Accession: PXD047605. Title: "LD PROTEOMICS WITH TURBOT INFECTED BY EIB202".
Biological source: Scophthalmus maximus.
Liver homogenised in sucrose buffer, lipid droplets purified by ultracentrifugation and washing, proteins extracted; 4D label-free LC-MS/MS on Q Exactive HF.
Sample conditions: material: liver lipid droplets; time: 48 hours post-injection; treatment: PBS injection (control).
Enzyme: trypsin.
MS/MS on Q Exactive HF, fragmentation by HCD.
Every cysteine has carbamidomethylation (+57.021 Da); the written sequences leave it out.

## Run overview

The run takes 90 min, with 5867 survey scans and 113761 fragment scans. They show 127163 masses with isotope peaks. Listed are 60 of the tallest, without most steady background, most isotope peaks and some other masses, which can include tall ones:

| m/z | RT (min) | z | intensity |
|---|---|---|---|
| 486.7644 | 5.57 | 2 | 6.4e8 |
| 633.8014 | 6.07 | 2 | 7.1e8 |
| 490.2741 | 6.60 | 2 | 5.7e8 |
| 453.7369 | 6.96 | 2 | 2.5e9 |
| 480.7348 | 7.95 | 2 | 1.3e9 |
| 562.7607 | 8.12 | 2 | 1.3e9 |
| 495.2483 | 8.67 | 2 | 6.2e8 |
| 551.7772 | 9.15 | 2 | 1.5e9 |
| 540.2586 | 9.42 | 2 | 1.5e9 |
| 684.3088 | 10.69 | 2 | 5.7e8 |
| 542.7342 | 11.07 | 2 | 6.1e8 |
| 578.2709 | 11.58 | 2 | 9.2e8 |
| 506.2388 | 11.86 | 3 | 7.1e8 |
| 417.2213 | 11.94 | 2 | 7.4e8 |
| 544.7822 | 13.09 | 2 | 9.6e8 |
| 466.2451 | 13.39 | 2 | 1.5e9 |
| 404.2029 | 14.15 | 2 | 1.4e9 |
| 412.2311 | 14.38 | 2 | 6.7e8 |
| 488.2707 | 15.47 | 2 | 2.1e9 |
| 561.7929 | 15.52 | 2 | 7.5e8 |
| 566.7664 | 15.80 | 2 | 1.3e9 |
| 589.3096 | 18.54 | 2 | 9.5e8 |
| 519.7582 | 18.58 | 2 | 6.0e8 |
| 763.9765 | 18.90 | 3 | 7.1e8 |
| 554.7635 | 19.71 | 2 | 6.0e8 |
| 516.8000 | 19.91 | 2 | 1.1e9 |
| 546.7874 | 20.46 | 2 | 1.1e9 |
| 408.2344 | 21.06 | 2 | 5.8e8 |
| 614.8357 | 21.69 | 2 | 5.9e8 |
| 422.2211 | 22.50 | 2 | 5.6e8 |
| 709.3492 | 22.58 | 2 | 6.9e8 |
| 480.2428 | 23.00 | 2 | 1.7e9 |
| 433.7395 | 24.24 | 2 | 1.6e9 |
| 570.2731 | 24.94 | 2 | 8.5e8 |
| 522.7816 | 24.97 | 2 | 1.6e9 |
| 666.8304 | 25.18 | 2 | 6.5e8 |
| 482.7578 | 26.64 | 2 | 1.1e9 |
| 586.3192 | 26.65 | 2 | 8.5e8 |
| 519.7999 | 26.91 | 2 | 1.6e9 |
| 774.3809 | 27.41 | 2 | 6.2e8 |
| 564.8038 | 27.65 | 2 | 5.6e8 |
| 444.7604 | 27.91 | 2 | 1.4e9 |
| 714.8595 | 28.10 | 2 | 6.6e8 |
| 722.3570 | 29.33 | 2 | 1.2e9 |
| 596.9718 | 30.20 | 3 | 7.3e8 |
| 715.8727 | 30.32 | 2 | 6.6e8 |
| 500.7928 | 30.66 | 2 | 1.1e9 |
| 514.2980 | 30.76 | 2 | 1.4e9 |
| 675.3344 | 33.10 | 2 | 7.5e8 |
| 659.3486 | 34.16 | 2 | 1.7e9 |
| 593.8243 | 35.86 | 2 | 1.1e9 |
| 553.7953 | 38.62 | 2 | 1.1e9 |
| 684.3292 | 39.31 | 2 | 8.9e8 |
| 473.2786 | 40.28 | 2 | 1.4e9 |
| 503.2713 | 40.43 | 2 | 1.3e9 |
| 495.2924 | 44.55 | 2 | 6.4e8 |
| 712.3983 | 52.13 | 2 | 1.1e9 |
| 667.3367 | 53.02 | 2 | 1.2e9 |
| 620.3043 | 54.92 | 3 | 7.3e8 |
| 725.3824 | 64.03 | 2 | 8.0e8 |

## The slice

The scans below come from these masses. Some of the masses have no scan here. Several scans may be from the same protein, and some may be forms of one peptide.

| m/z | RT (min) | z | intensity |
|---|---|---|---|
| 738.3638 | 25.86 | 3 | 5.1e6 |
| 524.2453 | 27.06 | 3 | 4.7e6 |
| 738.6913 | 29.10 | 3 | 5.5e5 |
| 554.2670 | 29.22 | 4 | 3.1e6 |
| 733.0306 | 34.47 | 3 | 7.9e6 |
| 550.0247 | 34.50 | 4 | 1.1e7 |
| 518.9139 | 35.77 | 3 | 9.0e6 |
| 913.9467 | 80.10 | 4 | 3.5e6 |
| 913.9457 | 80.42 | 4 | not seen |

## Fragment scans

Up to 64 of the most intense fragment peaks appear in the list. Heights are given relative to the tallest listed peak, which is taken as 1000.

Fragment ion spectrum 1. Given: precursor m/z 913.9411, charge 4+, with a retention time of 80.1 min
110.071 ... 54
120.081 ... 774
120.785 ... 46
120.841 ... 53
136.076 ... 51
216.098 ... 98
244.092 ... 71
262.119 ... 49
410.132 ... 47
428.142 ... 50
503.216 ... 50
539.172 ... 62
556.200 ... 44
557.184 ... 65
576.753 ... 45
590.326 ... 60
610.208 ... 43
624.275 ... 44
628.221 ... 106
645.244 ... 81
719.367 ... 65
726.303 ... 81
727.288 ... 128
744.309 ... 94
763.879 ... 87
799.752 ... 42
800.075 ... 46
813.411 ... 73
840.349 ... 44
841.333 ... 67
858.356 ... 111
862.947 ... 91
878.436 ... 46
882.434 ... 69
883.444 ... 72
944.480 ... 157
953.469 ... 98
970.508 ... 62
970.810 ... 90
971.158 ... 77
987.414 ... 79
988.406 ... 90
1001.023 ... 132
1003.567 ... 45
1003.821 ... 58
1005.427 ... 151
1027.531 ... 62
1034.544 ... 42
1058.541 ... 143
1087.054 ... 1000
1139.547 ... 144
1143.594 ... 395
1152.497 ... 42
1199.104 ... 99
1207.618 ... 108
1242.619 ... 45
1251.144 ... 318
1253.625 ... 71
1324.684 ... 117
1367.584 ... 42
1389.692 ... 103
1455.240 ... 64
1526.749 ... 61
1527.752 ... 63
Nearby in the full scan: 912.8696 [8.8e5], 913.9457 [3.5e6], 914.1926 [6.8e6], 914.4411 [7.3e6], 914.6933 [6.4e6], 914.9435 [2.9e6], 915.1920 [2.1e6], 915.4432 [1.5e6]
Proposed sequence: QDNSEAVGGFFSQIGDLYVVHHLWAYESLQSR 99%
Annotation:
H immonium 110.071
F immonium 120.081
Y immonium 136.076
a2 216.098
b2 244.092
int. GGF 262.119
b4-NH3 428.142
b5-H2O 556.200
b5-NH3 557.184
y5 590.326
b6-NH3 628.221
b6 645.244
y6 719.367
b7-H2O 726.303
b7-NH3 727.288
b7 744.309
y12^2 763.879
y13^2 813.411
b9-H2O 840.349
b9-NH3 841.333
b9 858.356
y14^2 862.947
y7 882.434
y22^3 883.444
y15^2 944.480
y8 953.469
b10-H2O 987.414
b10-NH3 988.406
y16^2 1001.023
b10 1005.427
y17^2 1058.541
y18^2 1087.054
y9 1139.547
y19^2 1143.594
b11 1152.497
y20-NH3^2 1199.104
y20^2 1207.618
y21-NH3^2 1242.619
y21^2 1251.144
y22^2 1324.684
b13 1367.584
y11 1389.692
y25^2 1455.240
y12 1526.749
y12 iso1 1527.752

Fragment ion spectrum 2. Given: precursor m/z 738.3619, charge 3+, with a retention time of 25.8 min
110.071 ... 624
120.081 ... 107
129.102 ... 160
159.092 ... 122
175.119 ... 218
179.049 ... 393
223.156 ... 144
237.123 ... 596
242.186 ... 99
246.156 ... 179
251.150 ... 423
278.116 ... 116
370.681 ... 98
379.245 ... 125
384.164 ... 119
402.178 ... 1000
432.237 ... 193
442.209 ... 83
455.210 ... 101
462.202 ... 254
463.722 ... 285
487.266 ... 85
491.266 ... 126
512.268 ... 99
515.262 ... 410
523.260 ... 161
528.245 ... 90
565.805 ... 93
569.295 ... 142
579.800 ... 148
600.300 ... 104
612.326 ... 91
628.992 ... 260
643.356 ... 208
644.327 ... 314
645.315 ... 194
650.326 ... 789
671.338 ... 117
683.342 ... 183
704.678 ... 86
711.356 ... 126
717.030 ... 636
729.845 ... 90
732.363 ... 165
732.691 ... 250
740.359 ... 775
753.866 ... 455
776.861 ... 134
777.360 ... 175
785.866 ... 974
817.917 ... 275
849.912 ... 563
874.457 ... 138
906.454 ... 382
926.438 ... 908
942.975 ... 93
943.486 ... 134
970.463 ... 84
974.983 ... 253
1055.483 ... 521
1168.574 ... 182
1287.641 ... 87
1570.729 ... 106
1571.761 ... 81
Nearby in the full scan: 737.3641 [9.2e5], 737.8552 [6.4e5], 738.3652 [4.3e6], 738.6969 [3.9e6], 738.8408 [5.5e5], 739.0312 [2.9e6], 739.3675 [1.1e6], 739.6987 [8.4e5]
Proposed sequence: TYHLKPGTM[Oxidation]IEWGNHWAR 99%
Annotation:
H immonium 110.071
W immonium 159.092
y1 175.119
int. HL-CO 223.156
a2 237.123
int. LK 242.186
y2 246.156
int. HL 251.150
y6^2 370.681
int. HLK 379.245
b3-H2O 384.164
b3 402.178
y3 432.237
y7-NH3^2 455.210
y7^2 463.722
a4 487.266
b4 515.262
b9^2 523.260
y8^2 528.245
y4 569.295
b10^2 579.800
b5 643.356
b11^2 644.327
y16^3 650.326
y5 683.342
y17^3 704.678
precursor-CH4SO^3 717.030
precursor-H2O^3 732.363
precursor-NH3^3 732.691
y6 740.359
y13-CH4SO^2 753.866
y13-H2O^2 776.861
y13-NH3^2 777.360
y13^2 785.866
y14-CH4SO^2 817.917
y14^2 849.912
y15-CH4SO^2 874.457
y15^2 906.454
y7 926.438
y16^2 974.983
y8 1055.483
y9 1168.574
b11 1287.641
y13 1570.729

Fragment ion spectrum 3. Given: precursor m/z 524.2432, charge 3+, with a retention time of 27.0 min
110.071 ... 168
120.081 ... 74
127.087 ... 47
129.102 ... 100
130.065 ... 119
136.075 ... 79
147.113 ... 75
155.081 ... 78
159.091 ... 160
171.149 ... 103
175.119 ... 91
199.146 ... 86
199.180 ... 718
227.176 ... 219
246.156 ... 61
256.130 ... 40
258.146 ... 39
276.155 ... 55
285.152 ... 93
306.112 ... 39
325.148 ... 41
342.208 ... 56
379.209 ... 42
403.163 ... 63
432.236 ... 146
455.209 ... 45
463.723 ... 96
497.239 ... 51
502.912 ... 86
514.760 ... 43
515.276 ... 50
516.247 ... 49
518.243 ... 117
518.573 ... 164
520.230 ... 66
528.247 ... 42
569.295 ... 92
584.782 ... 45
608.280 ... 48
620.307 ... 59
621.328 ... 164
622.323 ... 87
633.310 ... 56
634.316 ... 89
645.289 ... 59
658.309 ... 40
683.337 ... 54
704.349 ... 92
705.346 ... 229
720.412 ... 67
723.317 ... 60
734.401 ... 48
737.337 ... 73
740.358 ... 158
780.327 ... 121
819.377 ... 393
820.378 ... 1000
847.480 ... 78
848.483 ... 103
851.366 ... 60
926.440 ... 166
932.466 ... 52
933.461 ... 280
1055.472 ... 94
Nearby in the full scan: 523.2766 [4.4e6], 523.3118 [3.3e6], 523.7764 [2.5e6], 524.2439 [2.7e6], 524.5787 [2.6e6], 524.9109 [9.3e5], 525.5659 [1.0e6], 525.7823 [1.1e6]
Compared with scan 2, the neutral mass is about 642.36 Da lighter. Shared peaks include that scan's y3, y4, y5, y6, y7, y7^2, y8 and y8^2. Shifted by that mass: scan 2's b11 to 645.289 (b6 here).
Proposed sequence: PGTM[Oxidation]IEWGNHWAR 99%
Annotation:
H immonium 110.071
a2 127.087
b2 155.081
W immonium 159.091
y1 175.119
y2 246.156
b3 256.130
y4^2 285.152
int. GTM[Oxidation] 306.112
b4 403.163
y3 432.236
y7-NH3^2 455.209
y7^2 463.723
precursor-CH4SO^3 502.912
b5 516.247
precursor-H2O^3 518.243
precursor-NH3^3 518.573
y8^2 528.247
y4 569.295
y9^2 584.782
b6 645.289
y10^2 658.309
y5 683.337
y12^2 737.337
y6 740.358
y7 926.440
y8 1055.472

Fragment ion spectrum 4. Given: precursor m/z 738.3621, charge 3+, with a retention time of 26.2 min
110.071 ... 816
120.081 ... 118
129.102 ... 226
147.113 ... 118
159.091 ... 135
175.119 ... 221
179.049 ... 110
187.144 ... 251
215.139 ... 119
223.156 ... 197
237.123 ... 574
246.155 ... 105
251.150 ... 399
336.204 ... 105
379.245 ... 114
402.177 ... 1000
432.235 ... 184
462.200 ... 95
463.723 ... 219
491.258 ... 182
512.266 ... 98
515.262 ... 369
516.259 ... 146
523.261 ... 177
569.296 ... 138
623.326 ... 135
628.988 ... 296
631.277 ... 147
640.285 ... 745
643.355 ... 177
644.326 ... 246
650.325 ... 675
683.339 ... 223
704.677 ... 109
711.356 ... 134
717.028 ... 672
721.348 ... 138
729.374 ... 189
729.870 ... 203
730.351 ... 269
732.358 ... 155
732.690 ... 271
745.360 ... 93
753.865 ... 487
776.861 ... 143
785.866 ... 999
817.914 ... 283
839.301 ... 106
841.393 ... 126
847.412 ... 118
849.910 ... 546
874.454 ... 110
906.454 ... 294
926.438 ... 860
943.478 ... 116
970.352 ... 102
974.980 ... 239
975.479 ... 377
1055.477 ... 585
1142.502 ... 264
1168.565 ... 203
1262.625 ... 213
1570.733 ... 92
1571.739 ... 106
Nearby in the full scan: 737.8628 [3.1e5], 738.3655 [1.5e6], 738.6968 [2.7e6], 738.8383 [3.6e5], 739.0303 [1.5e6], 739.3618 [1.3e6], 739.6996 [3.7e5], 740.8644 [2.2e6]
The same precursor as scan 2 and at about the same time. Recurring here: scan 2's y9, y13, y13^2, y14^2, y15^2, y16^2, y16^3 and y17^3.
Proposed sequence: TYHLKPGTM[Oxidation]IEWGNHWAR 99%
Annotation:
H immonium 110.071
W immonium 159.091
y1 175.119
int. HL-CO 223.156
a2 237.123
y2 246.155
int. HL 251.150
int. HLK 379.245
b3 402.177
y3 432.235
y7^2 463.723
b4 515.262
b9^2 523.261
y4 569.296
b5 643.355
b11^2 644.326
y16^3 650.325
y5 683.339
y17^3 704.677
precursor-CH4SO^3 717.028
precursor-H2O^3 732.358
precursor-NH3^3 732.690
y13-CH4SO^2 753.865
y13-H2O^2 776.861
y13^2 785.866
y14-CH4SO^2 817.914
y14-NH3^2 841.393
y14^2 849.910
y15-CH4SO^2 874.454
y15^2 906.454
y7 926.438
y16^2 974.980
y16^2 iso1 975.479
y8 1055.477
y9 1168.565
y13 1570.733
y13 iso1 1571.739

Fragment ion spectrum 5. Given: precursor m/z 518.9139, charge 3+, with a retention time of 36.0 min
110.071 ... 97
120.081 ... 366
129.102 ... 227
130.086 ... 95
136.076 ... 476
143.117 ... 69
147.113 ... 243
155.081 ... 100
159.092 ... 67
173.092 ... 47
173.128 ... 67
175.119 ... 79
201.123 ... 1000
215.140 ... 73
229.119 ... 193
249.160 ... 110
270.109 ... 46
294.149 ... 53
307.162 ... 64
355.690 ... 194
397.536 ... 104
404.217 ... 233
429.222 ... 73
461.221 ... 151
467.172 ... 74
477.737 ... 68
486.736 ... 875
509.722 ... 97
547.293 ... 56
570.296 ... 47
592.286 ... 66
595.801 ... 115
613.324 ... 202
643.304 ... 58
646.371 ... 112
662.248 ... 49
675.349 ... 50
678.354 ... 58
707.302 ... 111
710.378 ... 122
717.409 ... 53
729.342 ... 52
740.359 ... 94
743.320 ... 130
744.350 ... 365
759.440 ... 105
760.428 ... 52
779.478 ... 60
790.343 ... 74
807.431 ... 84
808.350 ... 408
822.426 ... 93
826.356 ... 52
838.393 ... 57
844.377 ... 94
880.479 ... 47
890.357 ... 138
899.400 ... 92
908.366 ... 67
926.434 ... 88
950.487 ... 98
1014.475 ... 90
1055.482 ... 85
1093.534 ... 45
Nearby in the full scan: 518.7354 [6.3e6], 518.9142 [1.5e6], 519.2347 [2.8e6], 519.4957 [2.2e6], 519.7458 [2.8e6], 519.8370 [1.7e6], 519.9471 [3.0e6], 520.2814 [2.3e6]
Compared with scan 3, the neutral mass is about 15.99 Da lighter. Shared peaks include scan 3's b2, y1, y6, y7 and y8. Shifted by that mass, divided by the ion's charge: that scan's y12^2 to 729.342.
Proposed sequence: PGTMIEWGNHWAR 70%
Annotation:
H immonium 110.071
b2 155.081
W immonium 159.092
y1 175.119
y12^2 729.342
y6 740.359
y7 926.434
y8 1055.482

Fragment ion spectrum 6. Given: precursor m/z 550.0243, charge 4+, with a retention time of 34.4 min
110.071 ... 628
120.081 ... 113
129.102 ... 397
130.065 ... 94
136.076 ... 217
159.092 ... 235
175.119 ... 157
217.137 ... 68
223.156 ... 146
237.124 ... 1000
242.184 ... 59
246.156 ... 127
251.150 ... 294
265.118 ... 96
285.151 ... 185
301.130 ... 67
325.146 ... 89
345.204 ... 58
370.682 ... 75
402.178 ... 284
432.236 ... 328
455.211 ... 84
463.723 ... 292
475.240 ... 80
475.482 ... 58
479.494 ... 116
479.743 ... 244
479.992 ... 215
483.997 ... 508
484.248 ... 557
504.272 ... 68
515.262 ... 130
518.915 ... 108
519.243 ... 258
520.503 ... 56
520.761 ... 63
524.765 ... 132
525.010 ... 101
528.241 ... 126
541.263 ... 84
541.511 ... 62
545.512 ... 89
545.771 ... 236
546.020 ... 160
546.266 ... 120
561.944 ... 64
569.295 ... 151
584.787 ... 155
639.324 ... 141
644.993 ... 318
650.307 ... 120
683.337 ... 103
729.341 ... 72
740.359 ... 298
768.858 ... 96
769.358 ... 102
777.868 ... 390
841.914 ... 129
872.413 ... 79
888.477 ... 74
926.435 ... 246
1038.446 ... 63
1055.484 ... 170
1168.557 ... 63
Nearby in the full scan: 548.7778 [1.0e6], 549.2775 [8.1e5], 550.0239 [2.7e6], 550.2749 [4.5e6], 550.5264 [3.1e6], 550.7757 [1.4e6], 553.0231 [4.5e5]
Relative to scan 2, the neutral mass is about 16.00 Da lighter. The peaks in common include scan 2's y5, y6, y6^2, y7, y7^2, y8, y8^2 and y9. Moved by the same mass, divided by the ion's charge: that scan's y13^2 to 777.868, y14^2 to 841.914, y16^3 to 644.993.
Proposed sequence: TYHLKPGTMIEWGNHWAR 99%
Annotation:
H immonium 110.071
Y immonium 136.076
W immonium 159.092
y1 175.119
int. HL-CO 223.156
a2 237.124
int. LK 242.184
y2 246.156
int. HL 251.150
b2 265.118
y4^2 285.151
int. YH 301.130
y6^2 370.682
b3 402.178
y3 432.236
y7-NH3^2 455.211
y7^2 463.723
y16^4 483.997
y16^4 iso1 484.248
b4 515.262
y13^3 518.915
y8-H2O^2 519.243
y17^4 524.765
y8^2 528.241
precursor-NH3^4 545.771
precursor-NH3^4 iso1 546.020
precursor-NH3^4 iso2 546.266
y4 569.295
y9^2 584.787
y16^3 644.993
y10^2 650.307
y5 683.337
y12^2 729.341
y6 740.359
y13-H2O^2 768.858
y13-NH3^2 769.358
y13^2 777.868
y14^2 841.914
y7 926.435
y8-NH3 1038.446
y8 1055.484
y9 1168.557

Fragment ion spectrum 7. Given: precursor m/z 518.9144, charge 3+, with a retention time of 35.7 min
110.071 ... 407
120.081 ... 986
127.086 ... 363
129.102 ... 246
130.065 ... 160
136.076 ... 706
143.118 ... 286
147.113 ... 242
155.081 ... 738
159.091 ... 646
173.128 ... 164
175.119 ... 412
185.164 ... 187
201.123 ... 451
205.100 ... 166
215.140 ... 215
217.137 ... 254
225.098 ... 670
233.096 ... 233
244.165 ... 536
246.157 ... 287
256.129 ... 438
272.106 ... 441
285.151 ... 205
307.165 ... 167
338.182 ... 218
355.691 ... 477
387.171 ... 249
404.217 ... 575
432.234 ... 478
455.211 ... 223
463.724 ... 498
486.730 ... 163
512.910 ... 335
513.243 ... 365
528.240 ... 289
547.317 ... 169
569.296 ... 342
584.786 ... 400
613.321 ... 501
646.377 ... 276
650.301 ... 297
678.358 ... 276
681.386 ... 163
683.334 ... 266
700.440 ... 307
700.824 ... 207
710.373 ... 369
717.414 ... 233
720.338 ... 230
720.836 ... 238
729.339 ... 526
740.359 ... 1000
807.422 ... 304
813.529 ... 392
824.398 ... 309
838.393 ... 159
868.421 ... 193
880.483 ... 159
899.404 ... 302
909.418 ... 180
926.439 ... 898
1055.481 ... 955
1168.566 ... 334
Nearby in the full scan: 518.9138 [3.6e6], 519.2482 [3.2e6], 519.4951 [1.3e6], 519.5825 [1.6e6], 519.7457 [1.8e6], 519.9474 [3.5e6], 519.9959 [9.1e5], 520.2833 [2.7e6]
Relative to scan 3, the neutral mass is about 15.99 Da lighter. Recurring here: scan 3's y4^2, y5, y6, y7, y7^2, y8, y8^2 and y9^2. Moved by the same mass, divided by the ion's charge: that scan's b4 to 387.171, y10^2 to 650.301, y12^2 to 729.339.
Proposed sequence: PGTMIEWGNHWAR 99%
Annotation:
H immonium 110.071
a2 127.086
b2 155.081
W immonium 159.091
y1 175.119
int. TM-CO 205.100
int. TM 233.096
y2 246.157
b3 256.129
y4^2 285.151
b4 387.171
y3 432.234
y7-NH3^2 455.211
y7^2 463.724
precursor-H2O^3 512.910
precursor-NH3^3 513.243
y8^2 528.240
y4 569.296
y9^2 584.786
y10^2 650.301
y5 683.334
y11^2 700.824
y12-H2O^2 720.338
y12-NH3^2 720.836
y12^2 729.339
y6 740.359
y7-NH3 909.418
y7 926.439
y8 1055.481
y9 1168.566

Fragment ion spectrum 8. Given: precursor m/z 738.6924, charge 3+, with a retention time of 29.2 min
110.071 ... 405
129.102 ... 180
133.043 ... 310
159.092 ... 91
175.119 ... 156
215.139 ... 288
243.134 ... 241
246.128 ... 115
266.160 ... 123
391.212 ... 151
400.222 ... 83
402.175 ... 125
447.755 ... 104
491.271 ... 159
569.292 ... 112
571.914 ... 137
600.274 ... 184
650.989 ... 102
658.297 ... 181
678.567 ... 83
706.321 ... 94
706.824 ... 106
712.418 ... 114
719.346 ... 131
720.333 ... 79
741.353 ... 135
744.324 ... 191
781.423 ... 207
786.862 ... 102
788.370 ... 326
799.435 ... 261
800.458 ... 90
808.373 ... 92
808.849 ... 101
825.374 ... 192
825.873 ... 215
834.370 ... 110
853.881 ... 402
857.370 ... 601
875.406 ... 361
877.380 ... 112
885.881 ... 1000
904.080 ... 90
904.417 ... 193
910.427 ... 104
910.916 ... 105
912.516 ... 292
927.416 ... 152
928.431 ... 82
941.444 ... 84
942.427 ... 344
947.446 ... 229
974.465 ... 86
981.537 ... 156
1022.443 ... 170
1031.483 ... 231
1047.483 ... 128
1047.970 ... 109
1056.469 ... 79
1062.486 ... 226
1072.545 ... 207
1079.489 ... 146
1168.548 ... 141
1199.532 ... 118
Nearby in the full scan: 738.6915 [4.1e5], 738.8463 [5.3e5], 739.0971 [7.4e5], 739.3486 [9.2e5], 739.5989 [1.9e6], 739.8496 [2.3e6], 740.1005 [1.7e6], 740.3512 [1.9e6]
Against scan 4, the neutral mass is about 0.99 Da heavier. Shared peaks include scan 4's b3, y1 and y4. Shifted by that mass: scan 4's y7 to 927.416, y8 to 1056.469.
Proposed sequence: TYHLKPGTM[Oxidation]IEWGN[Deamidated]HWAR 55% or TYHLKP[Oxidation]GTMIEWGN[Deamidated]HWAR 20%
These differ only in where the modification sits.
Annotation for the leading candidate:
H immonium 110.071
W immonium 159.092
y1 175.119
b3 402.175
y4 569.292
y6 741.353
y7 927.416
y8 1056.469

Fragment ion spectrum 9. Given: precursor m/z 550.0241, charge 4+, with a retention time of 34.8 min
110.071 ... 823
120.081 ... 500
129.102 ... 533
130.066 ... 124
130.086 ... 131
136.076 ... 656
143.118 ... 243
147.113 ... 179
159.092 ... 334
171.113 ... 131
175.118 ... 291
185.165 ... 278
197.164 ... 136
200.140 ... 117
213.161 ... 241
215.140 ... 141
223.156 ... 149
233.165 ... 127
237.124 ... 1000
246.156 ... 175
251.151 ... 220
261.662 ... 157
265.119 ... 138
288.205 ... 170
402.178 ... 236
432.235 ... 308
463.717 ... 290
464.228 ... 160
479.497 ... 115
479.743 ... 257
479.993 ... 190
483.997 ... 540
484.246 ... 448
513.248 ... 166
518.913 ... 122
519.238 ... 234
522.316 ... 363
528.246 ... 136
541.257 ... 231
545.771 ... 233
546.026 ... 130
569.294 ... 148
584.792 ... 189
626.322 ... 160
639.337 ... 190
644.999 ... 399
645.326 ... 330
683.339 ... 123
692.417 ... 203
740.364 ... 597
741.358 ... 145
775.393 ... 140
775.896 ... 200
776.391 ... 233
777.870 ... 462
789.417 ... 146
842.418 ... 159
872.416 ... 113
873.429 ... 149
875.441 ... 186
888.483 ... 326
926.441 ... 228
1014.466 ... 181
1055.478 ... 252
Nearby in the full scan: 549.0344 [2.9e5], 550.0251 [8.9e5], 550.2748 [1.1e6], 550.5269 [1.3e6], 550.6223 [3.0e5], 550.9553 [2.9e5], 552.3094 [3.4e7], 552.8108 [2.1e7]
Same precursor as scan 6 and at about the same time. Recurring here: that scan's y7^2, y8, y8^2, y9^2, y13^2, y13^3, y16^3 and y16^4.
Proposed sequence: TYHLKPGTMIEWGNHWAR 99%
Annotation:
H immonium 110.071
Y immonium 136.076
W immonium 159.092
y1 175.118
int. HL-CO 223.156
a2 237.124
y2 246.156
int. HL 251.151
b2 265.119
b3 402.178
y3 432.235
y7^2 463.717
y16^4 483.997
y16^4 iso1 484.246
y13^3 518.913
y8-H2O^2 519.238
y8^2 528.246
precursor-NH3^4 545.771
precursor-NH3^4 iso1 546.026
y4 569.294
y9^2 584.792
b5-NH3 626.322
y16^3 644.999
y5 683.339
y6 740.364
y13^2 777.870
y7 926.441
y8 1055.478

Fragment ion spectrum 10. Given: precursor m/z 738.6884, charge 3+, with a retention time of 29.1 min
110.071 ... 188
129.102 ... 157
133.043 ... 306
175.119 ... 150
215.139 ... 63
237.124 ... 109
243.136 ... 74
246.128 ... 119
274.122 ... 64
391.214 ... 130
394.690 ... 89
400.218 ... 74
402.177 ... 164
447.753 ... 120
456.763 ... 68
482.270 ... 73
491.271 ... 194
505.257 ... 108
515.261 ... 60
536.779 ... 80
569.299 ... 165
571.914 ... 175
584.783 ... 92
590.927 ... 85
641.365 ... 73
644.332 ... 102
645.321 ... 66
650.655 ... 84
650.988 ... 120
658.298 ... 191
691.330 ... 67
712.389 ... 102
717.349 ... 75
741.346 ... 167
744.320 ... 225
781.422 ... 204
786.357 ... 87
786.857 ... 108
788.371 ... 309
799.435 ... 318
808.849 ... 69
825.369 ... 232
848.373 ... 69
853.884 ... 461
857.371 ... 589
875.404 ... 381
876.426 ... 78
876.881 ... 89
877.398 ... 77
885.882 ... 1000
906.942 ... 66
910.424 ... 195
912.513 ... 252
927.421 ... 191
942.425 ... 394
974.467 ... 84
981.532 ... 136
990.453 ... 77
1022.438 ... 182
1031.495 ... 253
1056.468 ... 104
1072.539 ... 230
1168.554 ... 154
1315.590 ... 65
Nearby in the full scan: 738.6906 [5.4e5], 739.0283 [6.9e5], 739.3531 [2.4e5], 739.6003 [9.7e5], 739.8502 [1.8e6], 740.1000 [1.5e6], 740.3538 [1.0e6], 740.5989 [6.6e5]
Against scan 4, the neutral mass is about 0.98 Da heavier. The peaks in common include that scan's b3, b4, b11^2, y1 and y4. Moved by the same mass, divided by the ion's charge: scan 4's y7 to 927.421, y8 to 1056.468, y13^2 to 786.357, y15^2 to 906.942, y16^3 to 650.655.
Proposed sequence: TYHLKPGTM[Oxidation]IEWGN[Deamidated]HWAR 65% or TYHLKP[Oxidation]GTMIEWGN[Deamidated]HWAR 20%
These differ only in where the modification sits.
Annotation for the leading candidate:
H immonium 110.071
y1 175.119
a2 237.124
b3 402.177
b4 515.261
y4 569.299
b11^2 644.332
y16^3 650.655
y16^3 iso1 650.988
y6 741.346
y13^2 786.357
y13^2 iso1 786.857
y15^2 906.942
y7 927.421
y8 1056.468

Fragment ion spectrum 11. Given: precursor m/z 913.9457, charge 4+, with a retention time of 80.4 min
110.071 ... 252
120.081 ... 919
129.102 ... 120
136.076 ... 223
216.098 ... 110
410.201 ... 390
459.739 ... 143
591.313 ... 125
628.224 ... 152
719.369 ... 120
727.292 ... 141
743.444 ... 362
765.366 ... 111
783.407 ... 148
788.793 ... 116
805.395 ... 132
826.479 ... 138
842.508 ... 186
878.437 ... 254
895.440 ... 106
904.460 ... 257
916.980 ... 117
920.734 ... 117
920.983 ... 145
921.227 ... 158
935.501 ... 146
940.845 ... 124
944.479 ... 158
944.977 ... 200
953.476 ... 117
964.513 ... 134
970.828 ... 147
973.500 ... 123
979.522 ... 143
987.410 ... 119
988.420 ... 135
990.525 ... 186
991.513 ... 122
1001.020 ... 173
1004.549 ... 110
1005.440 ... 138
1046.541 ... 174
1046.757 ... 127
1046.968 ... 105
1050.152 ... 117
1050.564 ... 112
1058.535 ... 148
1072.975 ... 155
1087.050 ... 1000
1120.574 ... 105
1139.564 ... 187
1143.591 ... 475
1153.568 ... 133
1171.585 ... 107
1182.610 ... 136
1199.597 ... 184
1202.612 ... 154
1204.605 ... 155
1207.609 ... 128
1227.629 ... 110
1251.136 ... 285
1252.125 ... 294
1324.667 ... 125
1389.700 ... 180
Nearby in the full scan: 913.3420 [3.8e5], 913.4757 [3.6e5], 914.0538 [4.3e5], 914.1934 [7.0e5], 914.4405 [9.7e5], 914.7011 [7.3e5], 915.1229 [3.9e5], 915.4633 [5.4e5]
The same precursor as scan 1 and at about the same time. Shared peaks include scan 1's y15^2, y16^2, y17^2, y18^2, y19^2, y20^2, y21^2 and y22^2.
Proposed sequence: QDNSEAVGGFFSQIGDLYVVHHLWAYESLQSR 90%
Annotation:
H immonium 110.071
F immonium 120.081
Y immonium 136.076
a2 216.098
b6-NH3 628.224
y6 719.369
b7-NH3 727.292
y15^2 944.479
y15^2 iso1 944.977
y8 953.476
b10-H2O 987.410
b10-NH3 988.420
y16^2 1001.020
b10 1005.440
y17^2 1058.535
y18^2 1087.050
y9 1139.564
y19^2 1143.591
y20^2 1207.609
y21^2 1251.136
y22^2 1324.667
y11 1389.700

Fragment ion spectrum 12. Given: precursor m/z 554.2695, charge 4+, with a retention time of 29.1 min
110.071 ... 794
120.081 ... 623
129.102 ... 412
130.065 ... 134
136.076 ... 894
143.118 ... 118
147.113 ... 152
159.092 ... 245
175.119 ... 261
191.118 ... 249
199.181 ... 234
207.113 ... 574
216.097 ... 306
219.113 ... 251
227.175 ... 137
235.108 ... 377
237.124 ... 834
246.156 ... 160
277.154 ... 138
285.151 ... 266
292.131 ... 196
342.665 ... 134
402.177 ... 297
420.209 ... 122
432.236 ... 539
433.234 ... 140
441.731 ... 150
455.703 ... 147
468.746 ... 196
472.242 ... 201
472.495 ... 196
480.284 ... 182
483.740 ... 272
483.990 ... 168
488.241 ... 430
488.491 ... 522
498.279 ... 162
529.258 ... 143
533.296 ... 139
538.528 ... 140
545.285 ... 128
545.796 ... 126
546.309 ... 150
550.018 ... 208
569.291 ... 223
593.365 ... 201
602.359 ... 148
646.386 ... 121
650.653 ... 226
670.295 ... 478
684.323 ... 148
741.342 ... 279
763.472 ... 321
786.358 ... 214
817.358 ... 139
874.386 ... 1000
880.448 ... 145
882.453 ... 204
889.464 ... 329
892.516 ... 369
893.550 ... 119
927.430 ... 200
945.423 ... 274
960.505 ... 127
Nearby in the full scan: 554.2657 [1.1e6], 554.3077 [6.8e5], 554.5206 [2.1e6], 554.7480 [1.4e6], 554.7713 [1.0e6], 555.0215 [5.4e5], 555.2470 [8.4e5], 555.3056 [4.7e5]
Relative to scan 4, this peptide measures about 0.98 Da heavier. Recurring here: that scan's b3, y1, y2, y3 and y4. Moved by the same mass, divided by the ion's charge: scan 4's y5 to 684.323, y7 to 927.430, y13^2 to 786.358, y16^3 to 650.653.
Proposed sequence: TYHLKPGTM[Oxidation]IEWGN[Deamidated]HWAR 75% or TYHLKP[Oxidation]GTMIEWGN[Deamidated]HWAR 20%
These differ only in where the modification sits.
Annotation for the leading candidate:
H immonium 110.071
Y immonium 136.076
W immonium 159.092
y1 175.119
a2 237.124
y2 246.156
y4^2 285.151
y5^2 342.665
b3 402.177
y3 432.236
y7-NH3^2 455.703
y16^4 488.241
y16^4 iso1 488.491
precursor-NH3^4 550.018
y4 569.291
y16^3 650.653
y5 684.323
y6 741.342
y13^2 786.358
y7 927.430

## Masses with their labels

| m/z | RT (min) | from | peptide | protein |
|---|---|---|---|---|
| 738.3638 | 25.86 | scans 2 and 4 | TYHLKPGTM[Oxidation]IEWGNHWAR | NipSnap-like 1 isoform 3 (A0A2U9BUI9) |
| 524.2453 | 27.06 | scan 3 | PGTM[Oxidation]IEWGNHWAR | NipSnap-like 1 isoform 3 (A0A2U9BUI9) |
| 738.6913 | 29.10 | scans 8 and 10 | TYHLKPGTM[Oxidation]IEWGN[Deamidated]HWAR (site uncertain) | NipSnap-like 1 isoform 3 (A0A2U9BUI9) |
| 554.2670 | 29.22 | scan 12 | TYHLKPGTM[Oxidation]IEWGN[Deamidated]HWAR (site uncertain) | NipSnap-like 1 isoform 3 (A0A2U9BUI9) |
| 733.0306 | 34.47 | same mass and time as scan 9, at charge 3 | TYHLKPGTMIEWGNHWAR | NipSnap-like 1 isoform 3 (A0A2U9BUI9) |
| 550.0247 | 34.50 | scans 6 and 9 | TYHLKPGTMIEWGNHWAR | NipSnap-like 1 isoform 3 (A0A2U9BUI9) |
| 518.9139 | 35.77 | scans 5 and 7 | PGTMIEWGNHWAR | NipSnap-like 1 isoform 3 (A0A2U9BUI9) |
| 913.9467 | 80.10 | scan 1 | QDNSEAVGGFFSQIGDLYVVHHLWAYESLQSR | NipSnap-like 1 isoform 3 (A0A2U9BUI9) |
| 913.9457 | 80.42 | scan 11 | QDNSEAVGGFFSQIGDLYVVHHLWAYESLQSR | NipSnap-like 1 isoform 3 (A0A2U9BUI9) |

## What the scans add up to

- Scans 1, 2, 3, 4, 6, 7, 9, 10, 11 and 12: 3 peptides of NipSnap-like 1 isoform 3 (SMAX5B_010463, A0A2U9BUI9). These scans cover residues 182-199 and 205-236 of its 277 residues. Scans 5 and 8 may belong here too.